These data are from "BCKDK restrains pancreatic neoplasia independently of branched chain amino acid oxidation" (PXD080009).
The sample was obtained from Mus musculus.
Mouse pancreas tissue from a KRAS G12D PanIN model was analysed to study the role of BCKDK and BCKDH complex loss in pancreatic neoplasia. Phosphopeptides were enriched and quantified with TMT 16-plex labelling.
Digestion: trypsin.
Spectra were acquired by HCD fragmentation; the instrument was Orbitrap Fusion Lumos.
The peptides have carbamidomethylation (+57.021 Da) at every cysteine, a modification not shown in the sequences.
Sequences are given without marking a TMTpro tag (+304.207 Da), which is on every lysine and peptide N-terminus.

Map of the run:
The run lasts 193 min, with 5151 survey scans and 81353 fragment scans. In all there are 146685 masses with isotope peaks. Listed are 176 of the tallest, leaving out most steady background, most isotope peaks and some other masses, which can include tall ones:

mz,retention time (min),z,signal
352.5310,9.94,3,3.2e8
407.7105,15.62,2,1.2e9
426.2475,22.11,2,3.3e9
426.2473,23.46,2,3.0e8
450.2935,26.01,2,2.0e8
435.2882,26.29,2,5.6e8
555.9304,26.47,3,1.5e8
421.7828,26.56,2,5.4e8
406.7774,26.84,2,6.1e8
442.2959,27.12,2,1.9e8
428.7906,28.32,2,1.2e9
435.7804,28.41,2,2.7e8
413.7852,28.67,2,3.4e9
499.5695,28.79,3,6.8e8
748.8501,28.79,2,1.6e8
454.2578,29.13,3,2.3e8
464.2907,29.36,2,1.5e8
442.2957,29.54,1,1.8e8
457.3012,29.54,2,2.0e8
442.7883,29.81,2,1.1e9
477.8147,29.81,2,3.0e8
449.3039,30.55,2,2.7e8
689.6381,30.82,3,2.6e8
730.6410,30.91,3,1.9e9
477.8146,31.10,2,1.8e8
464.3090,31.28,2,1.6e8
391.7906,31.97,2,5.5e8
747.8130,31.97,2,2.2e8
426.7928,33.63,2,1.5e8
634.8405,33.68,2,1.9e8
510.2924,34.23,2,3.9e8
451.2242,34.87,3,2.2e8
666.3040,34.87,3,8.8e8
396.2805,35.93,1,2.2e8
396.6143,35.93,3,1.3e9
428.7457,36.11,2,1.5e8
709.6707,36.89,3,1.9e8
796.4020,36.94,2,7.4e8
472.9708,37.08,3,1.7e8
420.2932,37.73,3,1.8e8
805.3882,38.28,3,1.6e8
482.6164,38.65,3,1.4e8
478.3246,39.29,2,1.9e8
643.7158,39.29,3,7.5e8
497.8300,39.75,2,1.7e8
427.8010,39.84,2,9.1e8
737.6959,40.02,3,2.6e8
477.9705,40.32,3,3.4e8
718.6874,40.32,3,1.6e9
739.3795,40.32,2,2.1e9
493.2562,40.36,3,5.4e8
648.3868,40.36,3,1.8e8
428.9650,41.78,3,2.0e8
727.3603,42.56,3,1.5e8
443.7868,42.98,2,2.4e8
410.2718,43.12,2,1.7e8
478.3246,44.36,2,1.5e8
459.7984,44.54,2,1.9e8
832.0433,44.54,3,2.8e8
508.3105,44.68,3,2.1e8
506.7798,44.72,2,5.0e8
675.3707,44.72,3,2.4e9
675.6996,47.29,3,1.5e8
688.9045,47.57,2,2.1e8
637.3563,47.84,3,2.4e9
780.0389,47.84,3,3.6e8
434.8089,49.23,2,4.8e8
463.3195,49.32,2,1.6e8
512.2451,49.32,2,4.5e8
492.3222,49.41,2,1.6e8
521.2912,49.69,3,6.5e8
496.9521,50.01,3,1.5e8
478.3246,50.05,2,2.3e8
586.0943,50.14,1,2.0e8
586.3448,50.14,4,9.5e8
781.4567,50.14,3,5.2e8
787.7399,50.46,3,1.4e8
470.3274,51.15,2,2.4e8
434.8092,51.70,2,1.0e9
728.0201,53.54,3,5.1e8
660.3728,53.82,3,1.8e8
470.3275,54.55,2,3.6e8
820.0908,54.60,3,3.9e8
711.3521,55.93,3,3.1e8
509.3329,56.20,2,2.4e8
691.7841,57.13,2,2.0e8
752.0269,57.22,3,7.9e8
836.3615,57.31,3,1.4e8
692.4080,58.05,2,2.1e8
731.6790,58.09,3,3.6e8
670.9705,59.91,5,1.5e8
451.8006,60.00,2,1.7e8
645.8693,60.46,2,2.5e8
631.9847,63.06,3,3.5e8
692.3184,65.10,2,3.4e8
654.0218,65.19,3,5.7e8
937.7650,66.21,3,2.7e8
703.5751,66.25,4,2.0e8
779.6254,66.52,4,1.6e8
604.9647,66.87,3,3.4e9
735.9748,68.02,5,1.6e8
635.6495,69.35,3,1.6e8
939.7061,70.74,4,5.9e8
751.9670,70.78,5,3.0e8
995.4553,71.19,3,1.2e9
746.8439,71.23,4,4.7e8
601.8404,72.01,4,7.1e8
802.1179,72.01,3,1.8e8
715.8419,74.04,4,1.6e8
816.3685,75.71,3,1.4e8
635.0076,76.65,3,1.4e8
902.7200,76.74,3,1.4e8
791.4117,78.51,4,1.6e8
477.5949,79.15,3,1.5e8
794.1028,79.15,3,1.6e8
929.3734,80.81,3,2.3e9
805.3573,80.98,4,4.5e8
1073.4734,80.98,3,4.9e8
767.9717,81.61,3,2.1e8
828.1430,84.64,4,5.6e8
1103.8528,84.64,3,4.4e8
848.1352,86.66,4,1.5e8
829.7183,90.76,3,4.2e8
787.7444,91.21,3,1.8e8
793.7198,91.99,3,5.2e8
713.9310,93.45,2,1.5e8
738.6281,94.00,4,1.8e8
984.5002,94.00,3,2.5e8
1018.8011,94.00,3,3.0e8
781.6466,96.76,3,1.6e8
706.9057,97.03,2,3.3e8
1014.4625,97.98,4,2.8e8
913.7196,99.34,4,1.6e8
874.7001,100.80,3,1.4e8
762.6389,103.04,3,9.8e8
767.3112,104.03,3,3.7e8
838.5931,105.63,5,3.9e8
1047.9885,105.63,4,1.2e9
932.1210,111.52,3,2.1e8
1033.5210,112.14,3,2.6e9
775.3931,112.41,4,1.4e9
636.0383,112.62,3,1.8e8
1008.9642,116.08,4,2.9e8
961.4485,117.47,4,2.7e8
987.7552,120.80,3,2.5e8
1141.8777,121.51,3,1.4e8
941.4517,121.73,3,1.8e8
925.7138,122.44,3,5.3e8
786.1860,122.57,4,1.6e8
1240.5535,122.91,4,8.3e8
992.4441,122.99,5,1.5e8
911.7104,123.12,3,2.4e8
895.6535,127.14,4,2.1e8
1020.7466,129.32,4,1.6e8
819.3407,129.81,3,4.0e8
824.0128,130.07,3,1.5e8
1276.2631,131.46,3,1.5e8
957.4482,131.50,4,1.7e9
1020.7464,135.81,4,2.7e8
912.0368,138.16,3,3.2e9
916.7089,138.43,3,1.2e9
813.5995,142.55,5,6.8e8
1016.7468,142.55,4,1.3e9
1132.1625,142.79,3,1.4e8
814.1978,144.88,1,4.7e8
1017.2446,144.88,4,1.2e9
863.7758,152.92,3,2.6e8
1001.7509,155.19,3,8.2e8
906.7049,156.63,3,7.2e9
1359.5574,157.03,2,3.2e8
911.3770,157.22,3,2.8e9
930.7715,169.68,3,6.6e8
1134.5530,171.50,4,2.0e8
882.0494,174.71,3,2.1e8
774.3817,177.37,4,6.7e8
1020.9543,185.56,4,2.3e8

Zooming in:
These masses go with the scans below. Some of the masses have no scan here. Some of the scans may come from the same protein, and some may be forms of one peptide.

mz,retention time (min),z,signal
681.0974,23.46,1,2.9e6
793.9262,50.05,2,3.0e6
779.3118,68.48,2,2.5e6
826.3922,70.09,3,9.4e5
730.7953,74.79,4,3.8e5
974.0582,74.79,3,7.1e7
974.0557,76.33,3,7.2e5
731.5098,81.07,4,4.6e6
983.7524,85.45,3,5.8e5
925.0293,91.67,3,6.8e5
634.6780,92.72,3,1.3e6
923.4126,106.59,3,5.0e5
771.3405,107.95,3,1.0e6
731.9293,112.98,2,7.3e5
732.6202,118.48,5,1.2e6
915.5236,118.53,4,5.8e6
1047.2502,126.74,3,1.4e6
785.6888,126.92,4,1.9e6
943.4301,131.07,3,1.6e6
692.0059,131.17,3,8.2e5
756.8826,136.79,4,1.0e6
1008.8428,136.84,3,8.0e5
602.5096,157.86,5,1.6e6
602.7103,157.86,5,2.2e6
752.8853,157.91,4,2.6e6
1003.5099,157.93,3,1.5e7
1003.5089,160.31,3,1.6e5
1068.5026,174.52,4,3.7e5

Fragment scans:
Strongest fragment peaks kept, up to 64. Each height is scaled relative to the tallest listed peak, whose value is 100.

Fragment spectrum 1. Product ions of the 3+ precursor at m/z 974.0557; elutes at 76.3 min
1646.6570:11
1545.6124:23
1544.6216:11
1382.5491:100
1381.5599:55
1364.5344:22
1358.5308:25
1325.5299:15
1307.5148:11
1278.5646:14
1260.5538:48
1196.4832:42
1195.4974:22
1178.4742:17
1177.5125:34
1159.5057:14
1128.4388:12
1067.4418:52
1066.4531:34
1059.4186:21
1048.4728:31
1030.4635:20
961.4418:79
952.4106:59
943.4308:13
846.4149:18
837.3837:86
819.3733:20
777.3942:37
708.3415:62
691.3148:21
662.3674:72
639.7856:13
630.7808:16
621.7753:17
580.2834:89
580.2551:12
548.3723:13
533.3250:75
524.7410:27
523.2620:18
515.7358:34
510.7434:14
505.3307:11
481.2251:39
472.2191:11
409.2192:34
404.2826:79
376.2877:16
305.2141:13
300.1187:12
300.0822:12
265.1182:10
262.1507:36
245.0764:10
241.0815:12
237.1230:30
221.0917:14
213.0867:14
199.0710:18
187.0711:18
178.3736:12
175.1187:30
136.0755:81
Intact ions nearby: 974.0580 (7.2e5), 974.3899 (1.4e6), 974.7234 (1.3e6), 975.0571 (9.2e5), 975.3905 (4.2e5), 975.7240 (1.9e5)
Top candidate: VEEDS[Phospho]DSETYGEENDEQGNFSR - 99%
Protein: Cell death regulator Aven (Aven, Q9D9K3)
Peaks accounted for: 136.0755 = imm(Y) | 175.1187 = y1 | 187.0711 = internal GE | 221.0917 = internal YG | 237.1230 = internal TY-CO | 245.0764 = internal ED | 262.1507 = y2 | 265.1182 = internal TY | 305.2141 = cleaved tag | 376.2877 = a1 | 404.2826 = b1 | 409.2192 = y3 | 505.3307 = a2 | 523.2620 = y4 | 533.3250 = b2 | 580.2834 = y5 | 662.3674 = b3 | 691.3148 = y6-NH3 | 708.3415 = y6 | 777.3942 = b4 | 819.3733 = y7-H2O | 837.3837 = y7 | 846.4149 = b5-H3PO4 | 952.4106 = y8 | 961.4418 = b6-H3PO4 | 1048.4728 = b7-H3PO4 | 1059.4186 = b6 | 1066.4531 = y9 | 1128.4388 = b7-H2O | 1177.5125 = b8-H3PO4 | 1178.4742 = y10-NH3 | 1195.4974 = y10 | 1278.5646 = b9-H3PO4 | 1307.5148 = y11-NH3 | 1358.5308 = b9-H2O | 1364.5344 = y12-NH3 | 1381.5599 = y12 | 1544.6216 = y13

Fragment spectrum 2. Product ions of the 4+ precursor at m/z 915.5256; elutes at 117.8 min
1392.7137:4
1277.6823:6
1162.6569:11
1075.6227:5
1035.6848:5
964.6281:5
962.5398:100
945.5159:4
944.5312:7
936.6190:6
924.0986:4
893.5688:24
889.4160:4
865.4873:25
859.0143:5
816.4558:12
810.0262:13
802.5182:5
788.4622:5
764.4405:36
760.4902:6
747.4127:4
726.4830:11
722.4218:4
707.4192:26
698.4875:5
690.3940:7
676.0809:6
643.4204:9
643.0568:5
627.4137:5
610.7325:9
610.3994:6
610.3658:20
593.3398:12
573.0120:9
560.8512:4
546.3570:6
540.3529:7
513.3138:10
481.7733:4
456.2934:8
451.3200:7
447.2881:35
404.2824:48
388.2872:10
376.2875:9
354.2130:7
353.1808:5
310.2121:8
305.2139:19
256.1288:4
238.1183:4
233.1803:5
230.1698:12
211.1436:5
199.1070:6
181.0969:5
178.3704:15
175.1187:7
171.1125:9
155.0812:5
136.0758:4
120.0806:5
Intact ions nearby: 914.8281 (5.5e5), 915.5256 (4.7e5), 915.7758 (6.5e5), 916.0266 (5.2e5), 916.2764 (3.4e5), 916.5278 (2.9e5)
Top candidate: SKS[Phospho]PPKVPIVIQDDSLPTGPPPQIR - 85% / S[Phospho]KSPPKVPIVIQDDSLPTGPPPQIR - 15%
The doubt is over which residue is modified.
Protein: SUZ RNA-binding domain-containing (Szrd1, Q6NXN1)
Peaks accounted for, assuming the first: 155.0812 = internal GP | 171.1125 = internal PT-CO | 175.1187 = y1 | 181.0969 = internal PT-H2O | 199.1070 = internal PT | 211.1436 = internal PI | 238.1183 = internal PTG-H2O | 256.1288 = internal PTG | 305.2139 = cleaved tag | 310.2121 = internal VPI | 353.1808 = internal PTGP | 354.2130 = y6++ | 447.2881 = b3-H3PO4++ | 481.7733 = y9++ | 513.3138 = y4 | 573.0120 = b7+++ | 610.3658 = y5 | 627.4137 = internal PPK | 643.0568 = b9+++ | 676.0809 = b10+++ | 690.3940 = y6-NH3 | 707.4192 = y6 | 726.4830 = internal PPKV | 747.4127 = y7-NH3 | 760.4902 = b6-H3PO4++ | 764.4405 = y7 | 810.0262 = b7-H3PO4++ | 859.0143 = b7++ | 865.4873 = y8 | 893.5688 = b3-H3PO4 | 936.6190 = internal PPKVPI | 944.5312 = y9-H2O | 945.5159 = y9-NH3 | 962.5398 = y9 | 964.6281 = b10-H3PO4++ | 1075.6227 = y10 | 1162.6569 = y11 | 1277.6823 = y12 | 1392.7137 = y13

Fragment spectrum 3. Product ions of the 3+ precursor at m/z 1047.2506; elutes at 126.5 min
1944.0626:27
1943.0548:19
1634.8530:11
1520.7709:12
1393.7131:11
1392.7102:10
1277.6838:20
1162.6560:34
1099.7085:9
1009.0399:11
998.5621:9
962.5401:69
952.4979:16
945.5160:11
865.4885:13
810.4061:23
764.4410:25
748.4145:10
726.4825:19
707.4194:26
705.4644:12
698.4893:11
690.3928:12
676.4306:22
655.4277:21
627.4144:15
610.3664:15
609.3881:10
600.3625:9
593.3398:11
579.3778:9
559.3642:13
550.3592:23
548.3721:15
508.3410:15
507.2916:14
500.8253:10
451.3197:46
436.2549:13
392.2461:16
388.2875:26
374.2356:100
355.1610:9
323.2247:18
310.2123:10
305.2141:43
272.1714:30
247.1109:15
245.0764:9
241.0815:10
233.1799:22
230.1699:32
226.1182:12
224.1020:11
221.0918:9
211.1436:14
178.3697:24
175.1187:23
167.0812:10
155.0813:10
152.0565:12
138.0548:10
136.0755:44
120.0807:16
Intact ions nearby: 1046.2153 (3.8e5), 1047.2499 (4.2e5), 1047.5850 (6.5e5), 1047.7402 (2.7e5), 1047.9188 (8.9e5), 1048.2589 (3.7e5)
Compared with scan 2, this peptide measures about 519.34 Da lighter. Recurring here: that scan's y5, y6, y7, y8, y9, y11, y12 and y13.
Top candidate: S[Phospho]PPKVPIVIQDDSLPTGPPPQIR - 99%
Protein: SUZ RNA-binding domain-containing (Szrd1, Q6NXN1)
Peaks accounted for: 175.1187 = y1 | 305.2141 = cleaved tag | 310.2123 = internal VPI | 436.2549 = internal PPQI | 500.8253 = b4-H3PO4++ | 550.3592 = b5-H3PO4++ | 593.3398 = y5-NH3 | 610.3664 = y5 | 627.4144 = internal PPK | 655.4277 = b7-H3PO4++ | 690.3928 = y6-NH3 | 707.4194 = y6 | 726.4825 = internal PPKV | 764.4410 = y7 | 865.4885 = y8 | 945.5160 = y9-NH3 | 962.5401 = y9 | 1099.7085 = b5-H3PO4 | 1162.6560 = y11 | 1277.6838 = y12 | 1392.7102 = y13 | 1393.7131 = y13 isotope | 1520.7709 = y14 | 1943.0548 = y18 | 1944.0626 = y18 isotope

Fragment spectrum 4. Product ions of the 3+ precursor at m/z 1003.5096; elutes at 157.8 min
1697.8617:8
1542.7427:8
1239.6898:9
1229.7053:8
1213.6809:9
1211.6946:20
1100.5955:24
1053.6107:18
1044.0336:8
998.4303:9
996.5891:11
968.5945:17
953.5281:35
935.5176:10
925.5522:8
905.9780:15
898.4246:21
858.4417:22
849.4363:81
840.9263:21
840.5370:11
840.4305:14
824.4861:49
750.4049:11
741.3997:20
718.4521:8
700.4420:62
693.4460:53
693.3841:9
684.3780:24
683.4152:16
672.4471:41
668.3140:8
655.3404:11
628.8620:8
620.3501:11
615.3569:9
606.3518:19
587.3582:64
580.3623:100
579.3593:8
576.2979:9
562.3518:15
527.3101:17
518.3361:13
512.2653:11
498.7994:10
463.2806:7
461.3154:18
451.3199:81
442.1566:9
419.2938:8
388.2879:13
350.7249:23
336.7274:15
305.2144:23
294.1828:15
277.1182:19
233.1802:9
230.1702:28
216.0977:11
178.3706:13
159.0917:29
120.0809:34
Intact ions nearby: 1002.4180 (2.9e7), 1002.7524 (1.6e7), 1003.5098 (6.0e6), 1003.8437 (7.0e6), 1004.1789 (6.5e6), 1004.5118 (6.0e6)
Top candidate: RGS[Phospho]LPAGAGWQNTDLFEMIEK - 99%
Protein: Isoform 3 of Rap1 GTPase-activating protein 1 (Rap1gap, A2ALS5-3)
Peaks accounted for: 120.0809 = imm(F) | 159.0917 = imm(W) | 216.0977 = internal NT | 277.1182 = internal FE | 294.1828 = b3-H3PO4++ | 305.2144 = cleaved tag | 350.7249 = b4-H3PO4++ | 451.3199 = y1 | 461.3154 = b1 | 463.2806 = b7-H3PO4++ | 498.7994 = b8-H3PO4++ | 512.2653 = b7++ | 518.3361 = b2 | 527.3101 = b9-H3PO4++ | 562.3518 = y2-H2O | 576.2979 = b9++ | 580.3623 = y2 | 587.3582 = b3-H3PO4 | 620.3501 = b10-H3PO4++ | 668.3140 = b3-NH3 | 684.3780 = b11-H3PO4++ | 693.4460 = y3 | 700.4420 = b4-H3PO4 | 741.3997 = b12-H3PO4++ | 824.4861 = y4 | 849.4363 = b14-H3PO4++ | 898.4246 = b14++ | 905.9780 = b15-H3PO4++ | 925.5522 = b7-H3PO4 | 935.5176 = y5-H2O | 953.5281 = y5 | 996.5891 = b8-H3PO4 | 1044.0336 = b17-H3PO4++ | 1053.6107 = b9-H3PO4 | 1100.5955 = y6 | 1213.6809 = y7 | 1239.6898 = b10-H3PO4 | 1697.8617 = b14-H3PO4

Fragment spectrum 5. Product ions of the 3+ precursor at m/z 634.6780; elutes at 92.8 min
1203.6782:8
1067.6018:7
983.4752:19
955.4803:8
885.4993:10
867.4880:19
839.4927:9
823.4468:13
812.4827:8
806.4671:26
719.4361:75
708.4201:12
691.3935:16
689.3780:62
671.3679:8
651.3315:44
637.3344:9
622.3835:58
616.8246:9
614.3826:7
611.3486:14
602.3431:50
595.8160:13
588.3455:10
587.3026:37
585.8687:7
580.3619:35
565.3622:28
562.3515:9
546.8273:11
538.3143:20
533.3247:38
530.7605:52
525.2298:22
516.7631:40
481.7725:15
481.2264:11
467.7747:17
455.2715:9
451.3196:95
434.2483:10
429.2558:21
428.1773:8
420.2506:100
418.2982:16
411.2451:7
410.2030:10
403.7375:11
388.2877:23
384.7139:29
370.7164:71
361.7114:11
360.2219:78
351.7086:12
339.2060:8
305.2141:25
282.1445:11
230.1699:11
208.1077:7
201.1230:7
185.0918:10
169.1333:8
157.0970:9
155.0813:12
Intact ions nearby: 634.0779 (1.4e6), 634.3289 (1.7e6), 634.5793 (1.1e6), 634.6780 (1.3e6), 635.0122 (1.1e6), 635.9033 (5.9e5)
Top candidate: LDSS[Phospho]PVLSPGNK - 60% / LDS[Phospho]SPVLSPGNK - 35%
The doubt is over which residue is modified.
Protein: Misshapen-like kinase 1 (Mink1, Q9JM52)
Peaks accounted for, assuming the first: 305.2141 = cleaved tag | 351.7086 = y4-NH3++ | 360.2219 = y4++ | 403.7375 = y5++ | 418.2982 = b1 | 451.3196 = y1 | 533.3247 = b2 | 565.3622 = y2 | 602.3431 = b3-H2O | 622.3835 = y3 | 689.3780 = b4-H3PO4 | 719.4361 = y4 | 806.4671 = y5 | 885.4993 = b6-H3PO4 | 955.4803 = a6 | 983.4752 = b6

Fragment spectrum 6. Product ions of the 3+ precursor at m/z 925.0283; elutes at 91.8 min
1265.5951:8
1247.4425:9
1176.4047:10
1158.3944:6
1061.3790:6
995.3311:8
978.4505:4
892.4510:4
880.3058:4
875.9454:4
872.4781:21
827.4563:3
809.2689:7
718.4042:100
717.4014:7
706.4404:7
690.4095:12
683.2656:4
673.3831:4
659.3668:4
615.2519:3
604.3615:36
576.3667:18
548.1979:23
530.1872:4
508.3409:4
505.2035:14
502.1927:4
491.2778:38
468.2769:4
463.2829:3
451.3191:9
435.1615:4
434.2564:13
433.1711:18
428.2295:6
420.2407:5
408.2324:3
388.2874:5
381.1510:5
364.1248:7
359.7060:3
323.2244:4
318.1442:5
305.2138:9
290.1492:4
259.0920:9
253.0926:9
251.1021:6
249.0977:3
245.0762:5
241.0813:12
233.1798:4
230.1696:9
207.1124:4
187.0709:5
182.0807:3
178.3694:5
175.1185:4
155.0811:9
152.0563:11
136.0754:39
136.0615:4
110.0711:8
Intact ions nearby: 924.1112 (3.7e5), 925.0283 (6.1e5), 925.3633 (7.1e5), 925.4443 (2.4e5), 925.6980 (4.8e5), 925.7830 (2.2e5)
Top candidate: EGINPGYDDYADS[Phospho]DEDQHDAY - 95%
Protein: FACT complex subunit SSRP1 (Ssrp1, Q08943)
Peaks accounted for: 110.0711 = imm(H) | 136.0754 = imm(Y) | 155.0811 = internal PG | 182.0807 = y1 | 187.0709 = internal AD | 245.0762 = internal DE | 253.0926 = internal HD | 305.2138 = cleaved tag | 318.1442 = internal PGY | 381.1510 = internal DQH | 433.1711 = internal PGYD | 434.2564 = b1 | 463.2829 = a2 | 491.2778 = b2 | 505.2035 = y4 | 548.1979 = internal PGYDD | 576.3667 = a3 | 604.3615 = b3 | 615.2519 = y5-H2O | 690.4095 = a4 | 718.4042 = b4 | 872.4781 = b6 | 1061.3790 = y9-H3PO4 | 1176.4047 = y10-H3PO4 | 1247.4425 = y11-H3PO4 | 1265.5951 = b9

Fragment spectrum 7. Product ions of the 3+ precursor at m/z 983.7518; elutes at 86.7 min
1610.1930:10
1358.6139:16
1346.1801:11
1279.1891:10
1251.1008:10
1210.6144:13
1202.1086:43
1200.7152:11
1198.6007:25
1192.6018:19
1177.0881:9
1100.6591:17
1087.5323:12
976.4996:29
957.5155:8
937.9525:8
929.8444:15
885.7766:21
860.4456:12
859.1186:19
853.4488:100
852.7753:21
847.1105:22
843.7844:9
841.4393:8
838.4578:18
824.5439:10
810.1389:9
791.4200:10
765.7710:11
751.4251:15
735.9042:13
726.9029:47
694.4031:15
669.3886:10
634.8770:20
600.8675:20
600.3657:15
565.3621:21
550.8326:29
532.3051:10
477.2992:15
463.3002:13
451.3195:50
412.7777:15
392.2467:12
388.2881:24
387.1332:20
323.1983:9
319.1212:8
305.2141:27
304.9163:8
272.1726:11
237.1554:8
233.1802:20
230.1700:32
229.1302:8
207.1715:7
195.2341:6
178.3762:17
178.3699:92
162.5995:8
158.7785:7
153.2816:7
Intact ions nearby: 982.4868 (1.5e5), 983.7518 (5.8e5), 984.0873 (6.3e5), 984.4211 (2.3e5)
Top candidate: SKEFVS[Phospho]S[Phospho]DES[Phospho]S[Phospho]SGENK - 60% / SKEFVS[Phospho]SDES[Phospho]S[Phospho]S[Phospho]GENK - 30%
The doubt is over which residue is modified.
Protein: FACT complex subunit SSRP1 (Ssrp1, Q08943)
Peaks accounted for, assuming the first: 305.2141 = cleaved tag | 392.2467 = b1 | 412.7777 = b2++ | 451.3195 = y1 | 477.2992 = b3++ | 550.8326 = b4++ | 565.3621 = y2 | 600.3657 = b5++ | 600.8675 = b5++ isotope | 634.8770 = b6-H3PO4++ | 694.4031 = y3 | 751.4251 = y4 | 824.5439 = b2 | 838.4578 = y5 | 1100.6591 = b4

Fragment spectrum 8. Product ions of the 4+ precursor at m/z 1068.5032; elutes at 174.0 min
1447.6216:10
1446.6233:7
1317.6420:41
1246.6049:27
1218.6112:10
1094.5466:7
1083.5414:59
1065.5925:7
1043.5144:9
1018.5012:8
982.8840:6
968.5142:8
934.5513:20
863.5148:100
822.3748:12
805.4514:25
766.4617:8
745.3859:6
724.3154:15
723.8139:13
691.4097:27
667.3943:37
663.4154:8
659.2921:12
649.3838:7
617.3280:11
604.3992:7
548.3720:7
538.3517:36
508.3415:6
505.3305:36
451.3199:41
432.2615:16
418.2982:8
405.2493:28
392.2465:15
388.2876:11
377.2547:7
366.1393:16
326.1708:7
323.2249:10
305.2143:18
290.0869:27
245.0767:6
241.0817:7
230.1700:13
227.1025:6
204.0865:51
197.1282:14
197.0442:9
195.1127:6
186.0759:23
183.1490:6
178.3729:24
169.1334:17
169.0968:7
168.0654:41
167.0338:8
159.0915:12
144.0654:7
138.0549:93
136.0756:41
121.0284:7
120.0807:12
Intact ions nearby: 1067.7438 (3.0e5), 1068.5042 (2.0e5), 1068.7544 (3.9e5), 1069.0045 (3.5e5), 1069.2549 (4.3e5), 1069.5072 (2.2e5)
Top candidate: SLWNYDYAPPPLPDQCLS[Phospho]DDEITMMAPVESK - 60% / SLWNYDYAPPPLPDQCLSDDEIT[Phospho]MMAPVESK - 35%
The doubt is over which residue is modified.
Protein: Transcription initiation factor TFIID subunit 1 (Taf1, Q80UV9)
Peaks accounted for, assuming the first: 136.0756 = imm(Y) | 159.0915 = imm(W) | 169.0968 = internal AP | 169.1334 = internal PV-CO | 195.1127 = internal PP | 197.1282 = internal PV | 245.0767 = internal DE | 305.2143 = cleaved tag | 326.1708 = internal LPD | 392.2465 = b1 | 405.2493 = internal PPPL | 432.2615 = y5++ | 451.3199 = y1 | 505.3305 = b2 | 538.3517 = y2 | 617.3280 = internal PPPLPD | 649.3838 = y3-H2O | 663.4154 = a3 | 667.3943 = y3 | 691.4097 = b3 | 766.4617 = y4 | 805.4514 = b4 | 863.5148 = y5 | 934.5513 = y6 | 968.5142 = b5 | 1065.5925 = y7 | 1083.5414 = b6 | 1218.6112 = a7 | 1246.6049 = b7 | 1317.6420 = b8

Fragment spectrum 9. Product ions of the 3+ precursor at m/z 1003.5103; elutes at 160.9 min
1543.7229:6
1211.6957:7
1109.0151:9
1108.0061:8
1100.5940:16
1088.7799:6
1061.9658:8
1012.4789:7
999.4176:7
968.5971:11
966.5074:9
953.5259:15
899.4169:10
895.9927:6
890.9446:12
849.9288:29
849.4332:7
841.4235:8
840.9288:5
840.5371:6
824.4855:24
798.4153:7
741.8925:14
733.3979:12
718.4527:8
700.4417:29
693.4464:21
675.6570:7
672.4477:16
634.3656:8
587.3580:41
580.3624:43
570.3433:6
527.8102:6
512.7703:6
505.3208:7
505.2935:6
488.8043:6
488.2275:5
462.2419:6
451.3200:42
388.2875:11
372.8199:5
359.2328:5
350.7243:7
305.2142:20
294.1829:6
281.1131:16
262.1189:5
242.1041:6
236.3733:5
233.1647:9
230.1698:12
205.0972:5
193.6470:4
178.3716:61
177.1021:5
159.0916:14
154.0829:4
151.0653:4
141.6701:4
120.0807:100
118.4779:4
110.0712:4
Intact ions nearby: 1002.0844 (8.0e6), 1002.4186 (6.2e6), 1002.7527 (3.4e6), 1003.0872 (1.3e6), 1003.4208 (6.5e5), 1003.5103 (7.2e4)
Same precursor as scan 4, but 3 min later. The peaks in common include scan 4's y1, y2, y3, y4, y5 and y6.
Top candidate: RGS[Phospho]LPAGAGWQNTDLFEMIEK - 98%
Protein: Isoform 3 of Rap1 GTPase-activating protein 1 (Rap1gap, A2ALS5-3)
Peaks accounted for: 120.0807 = imm(F) | 159.0916 = imm(W) | 294.1829 = b3-H3PO4++ | 305.2142 = cleaved tag | 350.7243 = b4-H3PO4++ | 451.3200 = y1 | 580.3624 = y2 | 587.3580 = b3-H3PO4 | 693.4464 = y3 | 700.4417 = b4-H3PO4 | 798.4153 = b4 | 824.4855 = y4 | 849.4332 = b14-H3PO4++ | 953.5259 = y5 | 966.5074 = b6 | 1100.5940 = y6

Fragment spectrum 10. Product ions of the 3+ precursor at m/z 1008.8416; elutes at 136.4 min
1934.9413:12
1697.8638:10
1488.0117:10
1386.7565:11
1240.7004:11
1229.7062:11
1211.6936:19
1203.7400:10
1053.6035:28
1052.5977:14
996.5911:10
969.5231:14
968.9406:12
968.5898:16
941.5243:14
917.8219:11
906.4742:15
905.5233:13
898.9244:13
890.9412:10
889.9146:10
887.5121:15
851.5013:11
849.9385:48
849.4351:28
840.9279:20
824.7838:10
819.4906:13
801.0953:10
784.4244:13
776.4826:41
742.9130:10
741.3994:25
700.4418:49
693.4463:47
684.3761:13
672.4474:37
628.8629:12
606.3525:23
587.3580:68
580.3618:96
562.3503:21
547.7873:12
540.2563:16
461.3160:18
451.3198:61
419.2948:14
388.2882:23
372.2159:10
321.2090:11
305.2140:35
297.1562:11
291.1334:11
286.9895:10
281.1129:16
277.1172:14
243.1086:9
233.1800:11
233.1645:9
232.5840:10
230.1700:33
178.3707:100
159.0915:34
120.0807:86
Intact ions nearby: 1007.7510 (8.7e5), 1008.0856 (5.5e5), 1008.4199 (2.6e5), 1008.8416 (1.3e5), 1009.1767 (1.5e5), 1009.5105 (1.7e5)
Against scan 9, this peptide measures about 15.99 Da heavier. Shared peaks include scan 9's y1, y2 and y3. Shifted by that mass: scan 9's y5 to 969.5231.
Top candidate: RGS[Phospho]LPAGAGWQNTDLFEM[Oxidation]IEK - 99%
Protein: Isoform 3 of Rap1 GTPase-activating protein 1 (Rap1gap, A2ALS5-3)
Peaks accounted for: 120.0807 = imm(F) | 159.0915 = imm(W) | 243.1086 = internal QN | 277.1172 = internal FE | 297.1562 = internal PAGA | 305.2140 = cleaved tag | 451.3198 = y1 | 461.3160 = b1 | 540.2563 = internal PAGAGW | 547.7873 = b8++ | 562.3503 = y2-H2O | 580.3618 = y2 | 587.3580 = b3-H3PO4 | 684.3761 = b11-H3PO4++ | 693.4463 = y3 | 700.4418 = b4-H3PO4 | 741.3994 = b12-H3PO4++ | 776.4826 = y4-CH4SO | 849.4351 = b14-H3PO4++ | 849.9385 = b14-H3PO4++ isotope | 889.9146 = b14-NH3++ | 905.5233 = y5-CH4SO | 969.5231 = y5 | 996.5911 = b8-H3PO4 | 1052.5977 = y6-CH4SO | 1053.6035 = b9-H3PO4 | 1697.8638 = b14-H3PO4

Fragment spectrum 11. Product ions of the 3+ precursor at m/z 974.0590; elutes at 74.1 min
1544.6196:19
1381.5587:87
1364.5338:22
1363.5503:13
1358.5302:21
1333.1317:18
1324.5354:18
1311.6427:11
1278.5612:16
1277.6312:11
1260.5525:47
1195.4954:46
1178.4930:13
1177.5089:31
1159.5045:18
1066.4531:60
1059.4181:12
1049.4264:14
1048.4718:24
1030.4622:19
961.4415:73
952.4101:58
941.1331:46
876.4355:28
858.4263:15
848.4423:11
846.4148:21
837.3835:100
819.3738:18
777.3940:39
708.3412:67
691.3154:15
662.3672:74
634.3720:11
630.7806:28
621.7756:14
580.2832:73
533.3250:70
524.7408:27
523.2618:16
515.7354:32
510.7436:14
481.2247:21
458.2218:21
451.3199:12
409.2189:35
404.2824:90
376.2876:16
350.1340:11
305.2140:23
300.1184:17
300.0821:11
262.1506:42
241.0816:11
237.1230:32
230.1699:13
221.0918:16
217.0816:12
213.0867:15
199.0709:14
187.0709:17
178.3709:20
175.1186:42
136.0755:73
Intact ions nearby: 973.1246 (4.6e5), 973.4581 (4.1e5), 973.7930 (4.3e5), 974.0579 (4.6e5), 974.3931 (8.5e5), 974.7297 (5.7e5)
Same precursor as scan 1, but 2 min earlier. The peaks in common include that scan's y5, y6, y7, y8, y9, y10, y12 and y13.
Top candidate: VEEDS[Phospho]DSETYGEENDEQGNFSR - 98%
Protein: Cell death regulator Aven (Aven, Q9D9K3)
Peaks accounted for: 136.0755 = imm(Y) | 175.1186 = y1 | 187.0709 = internal GE | 199.0709 = internal SE-H2O | 217.0816 = internal SE | 221.0918 = internal YG | 262.1506 = y2 | 305.2140 = cleaved tag | 350.1340 = internal YGE | 376.2876 = a1 | 404.2824 = b1 | 409.2189 = y3 | 523.2618 = y4 | 533.3250 = b2 | 580.2832 = y5 | 634.3720 = a3 | 662.3672 = b3 | 691.3154 = y6-NH3 | 708.3412 = y6 | 777.3940 = b4 | 819.3738 = y7-H2O | 837.3835 = y7 | 846.4148 = b5-H3PO4 | 952.4101 = y8 | 961.4415 = b6-H3PO4 | 1048.4718 = b7-H3PO4 | 1049.4264 = y9-NH3 | 1059.4181 = b6 | 1066.4531 = y9 | 1177.5089 = b8-H3PO4 | 1195.4954 = y10 | 1278.5612 = b9-H3PO4 | 1324.5354 = y11 | 1358.5302 = b9-H2O | 1363.5503 = y12-H2O | 1364.5338 = y12-NH3 | 1381.5587 = y12 | 1544.6196 = y13

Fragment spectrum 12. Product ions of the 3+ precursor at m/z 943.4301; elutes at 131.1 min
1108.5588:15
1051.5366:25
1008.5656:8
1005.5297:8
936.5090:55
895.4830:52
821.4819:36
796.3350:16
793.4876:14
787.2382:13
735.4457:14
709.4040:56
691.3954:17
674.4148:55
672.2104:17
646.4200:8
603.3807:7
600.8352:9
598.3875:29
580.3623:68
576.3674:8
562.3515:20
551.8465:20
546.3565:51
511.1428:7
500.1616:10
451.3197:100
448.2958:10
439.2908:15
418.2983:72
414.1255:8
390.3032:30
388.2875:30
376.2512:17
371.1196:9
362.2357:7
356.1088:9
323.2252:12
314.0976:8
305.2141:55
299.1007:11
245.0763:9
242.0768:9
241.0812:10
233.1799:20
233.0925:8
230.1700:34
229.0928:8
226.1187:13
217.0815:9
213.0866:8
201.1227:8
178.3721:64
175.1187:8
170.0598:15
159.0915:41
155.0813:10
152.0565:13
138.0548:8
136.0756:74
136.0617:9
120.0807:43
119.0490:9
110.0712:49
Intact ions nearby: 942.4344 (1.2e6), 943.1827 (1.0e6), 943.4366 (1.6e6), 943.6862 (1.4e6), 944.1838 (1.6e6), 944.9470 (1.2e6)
Top candidate: IQQFDDGGS[Phospho]DEEDIWEEK - 99%
Protein: Serine/threonine-protein phosphatase 6 regulatory subunit 3 (Ppp6r3, Q922D4)
Peaks accounted for: 120.0807 = imm(F) | 159.0915 = imm(W) | 217.0815 = internal DE-CO | 245.0763 = internal DE | 305.2141 = cleaved tag | 390.3032 = a1 | 418.2983 = b1 | 451.3197 = y1 | 546.3565 = b2 | 562.3515 = y2-H2O | 580.3623 = y2 | 646.4200 = a3 | 674.4148 = b3 | 691.3954 = y3-H2O | 709.4040 = y3 | 793.4876 = a4 | 821.4819 = b4 | 895.4830 = y4 | 936.5090 = b5 | 1008.5656 = y5 | 1051.5366 = b6 | 1108.5588 = b7

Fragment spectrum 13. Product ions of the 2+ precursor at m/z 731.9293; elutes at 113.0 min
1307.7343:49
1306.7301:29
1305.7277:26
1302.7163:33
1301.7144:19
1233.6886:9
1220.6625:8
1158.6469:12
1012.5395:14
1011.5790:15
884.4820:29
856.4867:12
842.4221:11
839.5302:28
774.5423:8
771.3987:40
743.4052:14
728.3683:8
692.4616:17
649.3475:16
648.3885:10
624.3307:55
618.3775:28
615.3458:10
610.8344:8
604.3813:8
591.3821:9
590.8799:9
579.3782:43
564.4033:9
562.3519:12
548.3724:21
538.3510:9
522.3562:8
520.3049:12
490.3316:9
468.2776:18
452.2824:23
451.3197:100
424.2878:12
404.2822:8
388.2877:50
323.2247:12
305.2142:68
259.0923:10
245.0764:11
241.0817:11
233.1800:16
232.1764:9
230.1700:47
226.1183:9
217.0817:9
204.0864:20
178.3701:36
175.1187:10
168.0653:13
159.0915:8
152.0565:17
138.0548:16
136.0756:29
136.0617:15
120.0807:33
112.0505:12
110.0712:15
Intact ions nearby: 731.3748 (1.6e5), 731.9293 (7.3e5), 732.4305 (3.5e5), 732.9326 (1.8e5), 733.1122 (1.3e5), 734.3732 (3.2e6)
Top candidate: FGDFIQK - 99%
Protein: Mitochondrial 10-formyltetrahydrofolate dehydrogenase (Aldh1l2, Q8K009)
Peaks accounted for: 120.0807 = imm(F) | 305.2142 = cleaved tag | 424.2878 = a1 | 451.3197 = y1 | 452.2824 = b1 | 562.3519 = y2-NH3 | 579.3782 = y2 | 624.3307 = b3 | 692.4616 = y3 | 743.4052 = a4 | 771.3987 = b4 | 839.5302 = y4 | 856.4867 = a5 | 884.4820 = b5 | 1011.5790 = y6 | 1012.5395 = b6

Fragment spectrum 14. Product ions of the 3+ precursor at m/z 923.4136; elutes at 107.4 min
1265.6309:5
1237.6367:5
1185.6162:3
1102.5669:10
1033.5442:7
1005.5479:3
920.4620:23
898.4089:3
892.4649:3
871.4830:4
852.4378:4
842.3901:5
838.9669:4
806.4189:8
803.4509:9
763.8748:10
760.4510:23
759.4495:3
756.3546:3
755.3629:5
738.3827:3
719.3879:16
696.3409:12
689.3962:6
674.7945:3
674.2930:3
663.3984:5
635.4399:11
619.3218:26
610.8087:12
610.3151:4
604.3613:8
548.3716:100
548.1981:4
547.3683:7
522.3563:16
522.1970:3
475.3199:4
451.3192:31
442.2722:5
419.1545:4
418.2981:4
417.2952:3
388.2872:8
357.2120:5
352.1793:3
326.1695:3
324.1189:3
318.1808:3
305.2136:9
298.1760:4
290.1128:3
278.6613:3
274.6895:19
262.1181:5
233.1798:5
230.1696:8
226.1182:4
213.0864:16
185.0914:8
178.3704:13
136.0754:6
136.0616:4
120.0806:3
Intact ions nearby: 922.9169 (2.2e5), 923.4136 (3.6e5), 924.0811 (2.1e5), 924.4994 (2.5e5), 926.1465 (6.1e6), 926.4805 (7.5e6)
Top candidate: GLEDSNIS[Phospho]YGS[Phospho]YEEPDPK - 60% / GLEDSNIS[Phospho]YGSY[Phospho]EEPDPK - 30% / GLEDSNISYGS[Phospho]Y[Phospho]EEPDPK - 10%
The doubt is over which residue is modified.
Protein: Transcription initiation factor TFIID subunit 1 (Taf1, Q80UV9)
Peaks accounted for, assuming the first: 136.0754 = imm(Y) | 185.0914 = internal PD-CO | 213.0864 = internal PD | 274.6895 = y2++ | 305.2136 = cleaved tag | 451.3192 = y1 | 475.3199 = b2 | 548.3716 = y2 | 604.3613 = b3 | 663.3984 = y3 | 719.3879 = b4 | 760.4510 = y4 | 806.4189 = b5 | 871.4830 = y5-H2O | 892.4649 = a6 | 920.4620 = b6 | 1005.5479 = a7 | 1033.5442 = b7 | 1102.5669 = b8-H3PO4 | 1265.6309 = b9-H3PO4

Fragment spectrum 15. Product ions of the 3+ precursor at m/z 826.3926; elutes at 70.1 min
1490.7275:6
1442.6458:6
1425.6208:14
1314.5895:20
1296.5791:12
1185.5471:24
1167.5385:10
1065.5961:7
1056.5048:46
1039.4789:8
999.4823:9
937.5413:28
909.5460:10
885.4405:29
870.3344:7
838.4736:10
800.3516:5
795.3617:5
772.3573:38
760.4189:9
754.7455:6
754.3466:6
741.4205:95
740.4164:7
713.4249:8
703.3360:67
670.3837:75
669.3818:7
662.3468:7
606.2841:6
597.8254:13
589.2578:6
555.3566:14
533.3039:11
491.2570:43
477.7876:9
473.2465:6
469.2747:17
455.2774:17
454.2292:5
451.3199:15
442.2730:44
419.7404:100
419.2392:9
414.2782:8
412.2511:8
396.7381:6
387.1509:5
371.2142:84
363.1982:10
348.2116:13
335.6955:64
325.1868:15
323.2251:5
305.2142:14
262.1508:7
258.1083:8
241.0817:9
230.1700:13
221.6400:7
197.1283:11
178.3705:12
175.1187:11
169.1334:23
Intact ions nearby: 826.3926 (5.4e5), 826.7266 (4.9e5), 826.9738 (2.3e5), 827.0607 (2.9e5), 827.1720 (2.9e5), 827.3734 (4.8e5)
Top candidate: HLDAPVQEEGNIS[Phospho]PDQTSR - 99%
Protein: Cell death regulator Aven (Aven, Q9D9K3)
Peaks accounted for: 169.1334 = internal PV-CO | 175.1187 = y1 | 197.1283 = internal PV | 221.6400 = b1++ | 258.1083 = internal QE | 262.1508 = y2 | 305.2142 = cleaved tag | 325.1868 = internal PVQ | 335.6955 = b3++ | 363.1982 = y3 | 371.2142 = b4++ | 387.1509 = internal QEE | 414.2782 = a1 | 419.7404 = b5++ | 442.2730 = b1 | 454.2292 = internal PVQE | 469.2747 = b6++ | 473.2465 = y4-H2O | 491.2570 = y4 | 533.3039 = b7++ | 555.3566 = b2 | 589.2578 = y5-NH3 | 597.8254 = b8++ | 606.2841 = y5 | 662.3468 = b9++ | 670.3837 = b3 | 703.3360 = y6 | 713.4249 = a4 | 741.4205 = b4 | 772.3573 = y7-H3PO4 | 838.4736 = b5 | 870.3344 = y7 | 885.4405 = y8-H3PO4 | 909.5460 = a6 | 937.5413 = b6 | 999.4823 = y9-H3PO4 | 1056.5048 = y10-H3PO4 | 1065.5961 = b7 | 1185.5471 = y11-H3PO4 | 1314.5895 = y12-H3PO4 | 1442.6458 = y13-H3PO4

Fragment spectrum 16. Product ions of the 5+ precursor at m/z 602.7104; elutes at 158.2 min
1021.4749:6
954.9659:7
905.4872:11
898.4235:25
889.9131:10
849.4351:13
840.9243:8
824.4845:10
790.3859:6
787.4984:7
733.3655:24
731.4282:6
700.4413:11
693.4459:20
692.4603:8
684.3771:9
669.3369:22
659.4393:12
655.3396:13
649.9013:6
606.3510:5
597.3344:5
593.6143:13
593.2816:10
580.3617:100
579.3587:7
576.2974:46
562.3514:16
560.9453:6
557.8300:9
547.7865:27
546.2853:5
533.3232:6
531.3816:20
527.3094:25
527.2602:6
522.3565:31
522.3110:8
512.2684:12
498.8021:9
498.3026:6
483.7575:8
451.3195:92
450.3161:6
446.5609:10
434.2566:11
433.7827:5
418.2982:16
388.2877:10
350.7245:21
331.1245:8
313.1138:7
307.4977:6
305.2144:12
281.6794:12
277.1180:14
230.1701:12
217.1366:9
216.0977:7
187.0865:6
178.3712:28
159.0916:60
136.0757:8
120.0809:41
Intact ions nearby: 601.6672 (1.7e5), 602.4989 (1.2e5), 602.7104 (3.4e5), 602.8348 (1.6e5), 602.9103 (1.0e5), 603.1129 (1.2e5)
Top candidate: RGS[Phospho]LPAGAGWQNTDLFEMIEK at M+1 - 99%
Protein: Isoform 3 of Rap1 GTPase-activating protein 1 (Rap1gap, A2ALS5-3)
Peaks accounted for: 120.0809 = imm(F) | 159.0916 = imm(W) | 216.0977 = internal NT | 277.1180 = internal FE | 281.6794 = y2-H2O++ | 305.2144 = cleaved tag | 313.1138 = internal NTD-H2O | 331.1245 = internal NTD | 350.7245 = b4-H3PO4++ | 451.3195 = y1 | 483.7575 = b6++ | 498.8021 = b8-H3PO4++ | 512.2684 = b7++ | 527.3094 = b9-H3PO4++ | 547.7865 = b8++ | 562.3514 = y2-H2O | 576.2974 = b9++ | 580.3617 = y2 | 669.3369 = b10++ | 684.3771 = b11-H3PO4++ | 693.4459 = y3 | 700.4413 = b4-H3PO4 | 733.3655 = b11++ | 790.3859 = b12++ | 824.4845 = y4 | 849.4351 = b14-H3PO4++ | 889.9131 = b14-NH3++ | 898.4235 = b14++ | 954.9659 = b15++

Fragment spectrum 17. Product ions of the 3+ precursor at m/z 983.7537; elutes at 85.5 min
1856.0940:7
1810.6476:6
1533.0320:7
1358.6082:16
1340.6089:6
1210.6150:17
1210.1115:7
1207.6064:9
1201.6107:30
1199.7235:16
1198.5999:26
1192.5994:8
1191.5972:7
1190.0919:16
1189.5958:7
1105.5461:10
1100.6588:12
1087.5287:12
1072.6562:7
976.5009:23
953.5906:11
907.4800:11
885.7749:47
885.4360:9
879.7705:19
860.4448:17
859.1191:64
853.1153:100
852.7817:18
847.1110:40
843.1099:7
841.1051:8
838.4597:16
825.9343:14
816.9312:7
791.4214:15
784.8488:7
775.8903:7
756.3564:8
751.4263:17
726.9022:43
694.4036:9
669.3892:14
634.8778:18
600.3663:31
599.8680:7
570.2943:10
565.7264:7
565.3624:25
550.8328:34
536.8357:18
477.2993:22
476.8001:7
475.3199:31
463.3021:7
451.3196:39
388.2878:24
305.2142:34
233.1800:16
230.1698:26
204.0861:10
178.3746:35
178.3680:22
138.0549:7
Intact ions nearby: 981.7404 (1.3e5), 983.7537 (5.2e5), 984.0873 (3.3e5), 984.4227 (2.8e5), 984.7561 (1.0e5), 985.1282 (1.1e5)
Top candidate: SKEFVS[Phospho]S[Phospho]DES[Phospho]S[Phospho]SGENK - 95%
Protein: FACT complex subunit SSRP1 (Ssrp1, Q08943)
Peaks accounted for: 305.2142 = cleaved tag | 451.3196 = y1 | 477.2993 = b3++ | 550.8328 = b4++ | 565.3624 = y2 | 600.3663 = b5++ | 634.8778 = b6-H3PO4++ | 694.4036 = y3 | 751.4263 = y4 | 775.8903 = b8-H3PO4++ | 838.4597 = y5 | 907.4800 = y6-H3PO4 | 953.5906 = b3 | 1100.6588 = b4 | 1199.7235 = b5

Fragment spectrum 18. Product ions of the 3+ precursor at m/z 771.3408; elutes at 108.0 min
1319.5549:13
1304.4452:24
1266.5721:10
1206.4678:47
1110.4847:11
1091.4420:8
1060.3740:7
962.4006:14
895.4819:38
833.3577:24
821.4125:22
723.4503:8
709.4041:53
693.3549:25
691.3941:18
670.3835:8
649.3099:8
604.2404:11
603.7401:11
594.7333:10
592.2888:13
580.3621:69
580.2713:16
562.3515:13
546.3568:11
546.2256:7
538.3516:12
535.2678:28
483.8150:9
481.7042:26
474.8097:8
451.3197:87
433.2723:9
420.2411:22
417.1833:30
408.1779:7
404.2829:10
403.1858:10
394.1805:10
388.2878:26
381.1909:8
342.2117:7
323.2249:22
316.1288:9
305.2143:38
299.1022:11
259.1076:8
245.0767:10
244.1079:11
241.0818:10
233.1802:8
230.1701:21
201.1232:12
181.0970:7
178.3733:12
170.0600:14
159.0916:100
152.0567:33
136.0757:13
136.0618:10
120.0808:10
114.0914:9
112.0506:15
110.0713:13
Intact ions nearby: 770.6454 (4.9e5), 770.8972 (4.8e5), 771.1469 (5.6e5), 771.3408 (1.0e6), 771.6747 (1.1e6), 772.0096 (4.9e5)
Against scan 12, this peptide measures about 516.27 Da lighter. Recurring here: scan 12's y1, y2, y3 and y4. Moved by the same mass: scan 12's b5 to 420.2411 (b1 here), b6 to 535.2678 (b2 here), b7 to 592.2888 (b3 here).
Top candidate: DDGGS[Phospho]DEEDIWEEK - 99%
Protein: Serine/threonine-protein phosphatase 6 regulatory subunit 3 (Ppp6r3, Q922D4)
Peaks accounted for: 159.0916 = imm(W) | 245.0767 = internal DE | 305.2143 = cleaved tag | 316.1288 = internal WE | 420.2411 = b1 | 451.3197 = y1 | 535.2678 = b2 | 562.3515 = y2-H2O | 580.3621 = y2 | 592.2888 = b3 | 649.3099 = b4 | 691.3941 = y3-H2O | 709.4041 = y3 | 833.3577 = b6-H3PO4 | 895.4819 = y4 | 962.4006 = b7-H3PO4 | 1060.3740 = b7 | 1091.4420 = b8-H3PO4 | 1206.4678 = b9-H3PO4 | 1304.4452 = b9 | 1319.5549 = b10-H3PO4

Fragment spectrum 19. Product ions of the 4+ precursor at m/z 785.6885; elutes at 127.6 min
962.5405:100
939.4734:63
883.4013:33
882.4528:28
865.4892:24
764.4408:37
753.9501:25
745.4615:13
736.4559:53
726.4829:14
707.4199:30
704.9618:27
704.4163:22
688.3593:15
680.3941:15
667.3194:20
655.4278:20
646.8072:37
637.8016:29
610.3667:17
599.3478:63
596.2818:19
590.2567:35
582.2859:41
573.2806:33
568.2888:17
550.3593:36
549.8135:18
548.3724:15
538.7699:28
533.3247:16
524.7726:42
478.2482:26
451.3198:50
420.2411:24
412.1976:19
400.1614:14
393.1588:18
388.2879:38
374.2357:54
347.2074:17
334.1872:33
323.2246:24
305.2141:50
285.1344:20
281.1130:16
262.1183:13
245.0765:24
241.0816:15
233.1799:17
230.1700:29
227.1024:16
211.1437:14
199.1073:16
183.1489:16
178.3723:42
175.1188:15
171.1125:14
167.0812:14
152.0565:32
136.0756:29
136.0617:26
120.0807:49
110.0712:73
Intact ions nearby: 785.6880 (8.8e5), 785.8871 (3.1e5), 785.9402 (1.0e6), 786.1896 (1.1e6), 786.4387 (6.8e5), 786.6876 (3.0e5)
Same neutral mass as scan 3, at another charge. The peaks in common include that scan's y1, y5, y6, y7, y8 and y9.
Top candidate: S[Phospho]PPKVPIVIQDDSLPTGPPPQIR - 90%
Protein: SUZ RNA-binding domain-containing (Szrd1, Q6NXN1)
Peaks accounted for: 175.1188 = y1 | 305.2141 = cleaved tag | 549.8135 = b4++ | 550.3593 = b5-H3PO4++ | 599.3478 = b5++ | 610.3667 = y5 | 655.4278 = b7-H3PO4++ | 704.4163 = b7++ | 704.9618 = b8-H3PO4++ | 707.4199 = y6 | 726.4829 = internal PPKV | 753.9501 = b8++ | 764.4408 = y7 | 865.4892 = y8 | 962.5405 = y9

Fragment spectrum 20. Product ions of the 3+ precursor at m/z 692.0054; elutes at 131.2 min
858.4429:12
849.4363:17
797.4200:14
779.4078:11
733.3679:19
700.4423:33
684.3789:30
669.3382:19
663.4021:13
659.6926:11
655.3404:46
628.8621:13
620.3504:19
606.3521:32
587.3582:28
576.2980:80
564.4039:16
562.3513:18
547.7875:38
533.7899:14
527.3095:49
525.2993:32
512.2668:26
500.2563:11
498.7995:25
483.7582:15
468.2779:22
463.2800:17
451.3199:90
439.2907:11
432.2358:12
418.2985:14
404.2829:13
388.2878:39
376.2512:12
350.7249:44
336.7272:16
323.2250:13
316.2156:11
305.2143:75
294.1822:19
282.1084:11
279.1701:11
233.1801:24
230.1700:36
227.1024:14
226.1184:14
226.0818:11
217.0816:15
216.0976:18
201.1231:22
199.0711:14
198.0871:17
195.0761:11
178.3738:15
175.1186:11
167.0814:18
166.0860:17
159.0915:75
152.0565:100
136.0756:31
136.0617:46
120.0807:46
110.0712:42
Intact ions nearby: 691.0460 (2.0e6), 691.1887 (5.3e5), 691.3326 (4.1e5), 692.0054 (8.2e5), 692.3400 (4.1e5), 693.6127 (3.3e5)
Against scan 4, the neutral mass is about 934.51 Da lighter. Recurring here: that scan's b7++ and b9++. Moved by the same mass: scan 4's y6 to 166.0860 (y1 here), y7 to 279.1701 (y2 here).
Top candidate: RGS[Phospho]LPAGAGWQNTDLF - 99%
Protein: Isoform 3 of Rap1 GTPase-activating protein 1 (Rap1gap, A2ALS5-3)
Peaks accounted for: 120.0807 = imm(F) | 159.0915 = imm(W) | 166.0860 = y1 | 226.1184 = internal PAG | 279.1701 = y2 | 294.1822 = b3-H3PO4++ | 305.2143 = cleaved tag | 350.7249 = b4-H3PO4++ | 463.2800 = b7-H3PO4++ | 483.7582 = b6++ | 498.7995 = b8-H3PO4++ | 512.2668 = b7++ | 527.3095 = b9-H3PO4++ | 547.7875 = b8++ | 576.2980 = b9++ | 587.3582 = b3-H3PO4 | 620.3504 = b10-H3PO4++ | 669.3382 = b10++ | 684.3789 = b11-H3PO4++ | 700.4423 = b4-H3PO4 | 733.3679 = b11++ | 849.4363 = b14-H3PO4++

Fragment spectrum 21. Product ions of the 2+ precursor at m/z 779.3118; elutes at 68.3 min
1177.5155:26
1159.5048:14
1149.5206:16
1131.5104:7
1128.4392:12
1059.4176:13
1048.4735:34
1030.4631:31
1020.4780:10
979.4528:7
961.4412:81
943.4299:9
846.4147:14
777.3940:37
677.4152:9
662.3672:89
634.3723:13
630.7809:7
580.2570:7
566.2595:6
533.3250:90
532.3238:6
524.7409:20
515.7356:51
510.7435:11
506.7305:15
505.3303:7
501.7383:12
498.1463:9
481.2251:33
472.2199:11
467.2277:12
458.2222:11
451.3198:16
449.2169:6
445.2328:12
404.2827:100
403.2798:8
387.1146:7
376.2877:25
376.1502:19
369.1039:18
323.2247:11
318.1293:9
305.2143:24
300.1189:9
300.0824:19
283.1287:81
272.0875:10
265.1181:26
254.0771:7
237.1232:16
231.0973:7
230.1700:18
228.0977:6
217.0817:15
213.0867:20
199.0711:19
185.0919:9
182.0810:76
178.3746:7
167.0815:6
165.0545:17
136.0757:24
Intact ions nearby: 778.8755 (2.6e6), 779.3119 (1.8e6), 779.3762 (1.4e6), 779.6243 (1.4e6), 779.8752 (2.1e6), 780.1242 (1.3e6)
Compared with scan 1, this peptide measures about 1362.54 Da lighter. Shared peaks include scan 1's b1, b2, b3, b4 and b6. Moved by the same mass: that scan's y13 to 182.0810 (y1 here).
Top candidate: VEEDS[Phospho]DSETY - 99%
Protein: Cell death regulator Aven (Aven, Q9D9K3)
Peaks accounted for: 136.0757 = imm(Y) | 182.0810 = y1 | 199.0711 = internal SE-H2O | 213.0867 = internal ET-H2O | 217.0817 = internal SE | 231.0973 = internal ET | 265.1181 = y2-H2O | 283.1287 = y2 | 300.1189 = internal SET-H2O | 305.2143 = cleaved tag | 318.1293 = internal SET | 376.2877 = a1 | 404.2827 = b1 | 505.3303 = a2 | 533.3250 = b2 | 634.3723 = a3 | 662.3672 = b3 | 777.3940 = b4 | 846.4147 = b5-H3PO4 | 961.4412 = b6-H3PO4 | 1048.4735 = b7-H3PO4 | 1059.4176 = b6 | 1128.4392 = b7-H2O | 1177.5155 = b8-H3PO4

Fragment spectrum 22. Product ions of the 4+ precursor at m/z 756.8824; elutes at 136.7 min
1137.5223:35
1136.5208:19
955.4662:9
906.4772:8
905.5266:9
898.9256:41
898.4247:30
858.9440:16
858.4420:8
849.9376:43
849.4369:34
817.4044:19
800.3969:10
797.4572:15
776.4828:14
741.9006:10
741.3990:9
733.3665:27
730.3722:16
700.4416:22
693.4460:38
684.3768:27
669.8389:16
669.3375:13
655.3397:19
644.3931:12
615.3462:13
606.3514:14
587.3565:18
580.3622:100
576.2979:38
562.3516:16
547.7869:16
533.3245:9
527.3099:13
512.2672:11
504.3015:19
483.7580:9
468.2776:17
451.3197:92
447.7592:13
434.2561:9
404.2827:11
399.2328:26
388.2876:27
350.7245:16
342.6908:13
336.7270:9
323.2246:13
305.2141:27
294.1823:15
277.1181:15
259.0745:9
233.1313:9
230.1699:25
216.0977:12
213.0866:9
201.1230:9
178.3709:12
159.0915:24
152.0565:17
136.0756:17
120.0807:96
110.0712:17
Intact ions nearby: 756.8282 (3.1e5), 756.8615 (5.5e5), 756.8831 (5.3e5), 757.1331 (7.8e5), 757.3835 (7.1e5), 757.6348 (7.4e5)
Same neutral mass as scan 10, at another charge and at about the same time. Shared peaks include that scan's b8++, y1, y2 and y3.
Top candidate: RGS[Phospho]LPAGAGWQNTDLFEM[Oxidation]IEK - 99%
Protein: Isoform 3 of Rap1 GTPase-activating protein 1 (Rap1gap, A2ALS5-3)
Peaks accounted for: 120.0807 = imm(F) | 159.0915 = imm(W) | 216.0977 = internal NT | 277.1181 = internal FE | 294.1823 = b3-H3PO4++ | 305.2141 = cleaved tag | 350.7245 = b4-H3PO4++ | 451.3197 = y1 | 483.7580 = b6++ | 512.2672 = b7++ | 527.3099 = b9-H3PO4++ | 547.7869 = b8++ | 562.3516 = y2-H2O | 576.2979 = b9++ | 580.3622 = y2 | 587.3565 = b3-H3PO4 | 615.3462 = y7++ | 669.3375 = b10++ | 669.8389 = b10++ isotope | 684.3768 = b11-H3PO4++ | 693.4460 = y3 | 700.4416 = b4-H3PO4 | 733.3665 = b11++ | 741.3990 = b12-H3PO4++ | 741.9006 = b12-H3PO4++ isotope | 776.4828 = y4-CH4SO | 849.4369 = b14-H3PO4++ | 849.9376 = b14-H3PO4++ isotope | 898.4247 = b14++ | 898.9256 = b14++ isotope | 905.5266 = y5-CH4SO

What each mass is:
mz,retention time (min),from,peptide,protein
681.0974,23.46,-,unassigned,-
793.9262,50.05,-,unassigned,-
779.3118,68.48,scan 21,VEEDS[Phospho]DSETY,Aven
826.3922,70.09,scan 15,HLDAPVQEEGNIS[Phospho]PDQTSR,Aven
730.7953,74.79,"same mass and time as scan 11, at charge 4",VEEDS[Phospho]DSETYGEENDEQGNFSR,Aven
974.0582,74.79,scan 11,VEEDS[Phospho]DSETYGEENDEQGNFSR,Aven
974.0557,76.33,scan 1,VEEDS[Phospho]DSETYGEENDEQGNFSR,Aven
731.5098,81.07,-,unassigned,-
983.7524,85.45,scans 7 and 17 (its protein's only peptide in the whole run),SKEFVS[Phospho]S[Phospho]DES[Phospho]S[Phospho]SGENK,Ssrp1 (rests on one peptide)
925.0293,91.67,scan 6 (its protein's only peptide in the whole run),EGINPGYDDYADS[Phospho]DEDQHDAY,Ssrp1 (rests on one peptide)
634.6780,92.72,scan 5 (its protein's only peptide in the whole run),LDSS[Phospho]PVLSPGNK (site uncertain),Mink1 (rests on one peptide)
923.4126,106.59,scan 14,GLEDSNIS[Phospho]YGS[Phospho]YEEPDPK (site uncertain),Taf1
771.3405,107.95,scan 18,DDGGS[Phospho]DEEDIWEEK,Ppp6r3
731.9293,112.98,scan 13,FGDFIQK,Aldh1l2
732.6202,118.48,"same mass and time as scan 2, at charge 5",SKS[Phospho]PPKVPIVIQDDSLPTGPPPQIR (site uncertain),Szrd1
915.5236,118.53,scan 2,SKS[Phospho]PPKVPIVIQDDSLPTGPPPQIR (site uncertain),Szrd1
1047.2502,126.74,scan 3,S[Phospho]PPKVPIVIQDDSLPTGPPPQIR,Szrd1
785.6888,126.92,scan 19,S[Phospho]PPKVPIVIQDDSLPTGPPPQIR,Szrd1
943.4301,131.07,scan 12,IQQFDDGGS[Phospho]DEEDIWEEK,Ppp6r3
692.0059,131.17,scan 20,RGS[Phospho]LPAGAGWQNTDLF,Rap1gap
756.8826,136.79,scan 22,RGS[Phospho]LPAGAGWQNTDLFEM[Oxidation]IEK,Rap1gap
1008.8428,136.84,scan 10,RGS[Phospho]LPAGAGWQNTDLFEM[Oxidation]IEK,Rap1gap
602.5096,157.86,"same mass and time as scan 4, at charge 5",RGS[Phospho]LPAGAGWQNTDLFEMIEK,Rap1gap
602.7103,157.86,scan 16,RGS[Phospho]LPAGAGWQNTDLFEMIEK at M+1,Rap1gap
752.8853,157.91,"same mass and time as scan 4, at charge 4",RGS[Phospho]LPAGAGWQNTDLFEMIEK,Rap1gap
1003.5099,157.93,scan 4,RGS[Phospho]LPAGAGWQNTDLFEMIEK,Rap1gap
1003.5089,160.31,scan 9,RGS[Phospho]LPAGAGWQNTDLFEMIEK,Rap1gap
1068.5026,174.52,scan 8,SLWNYDYAPPPLPDQCLS[Phospho]DDEITMMAPVESK (site uncertain),Taf1

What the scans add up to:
- Scans 1, 11, 15 and 21: 3 peptides of Cell death regulator Aven (Aven, Q9D9K3). These scans cover residues 78-99 and 271-289 of its 342 residues.
- Scans 2, 3 and 19: 2 peptides of SUZ RNA-binding domain-containing (Szrd1, Q6NXN1). These scans cover residues 37-61 of its 152 residues.
- Scans 4, 9, 10, 16, 20 and 22: 2 peptides of Isoform 3 of Rap1 GTPase-activating protein 1 (Rap1gap, A2ALS5-3). These scans cover residues 15-35 of its 694 residues.
- Scans 6, 7 and 17: 2 peptides of FACT complex subunit SSRP1 (Ssrp1, Q08943). These scans cover residues 432-452 and 662-677 of its 708 residues.
- Scans 8 and 14: 2 peptides of Transcription initiation factor TFIID subunit 1 (Taf1, Q80UV9). These scans cover residues 311-341 and 1813-1830 of its 1891 residues.
- Scans 12 and 18: 2 peptides of Serine/threonine-protein phosphatase 6 regulatory subunit 3 (Ppp6r3, Q922D4). These scans cover residues 580-597 of its 844 residues.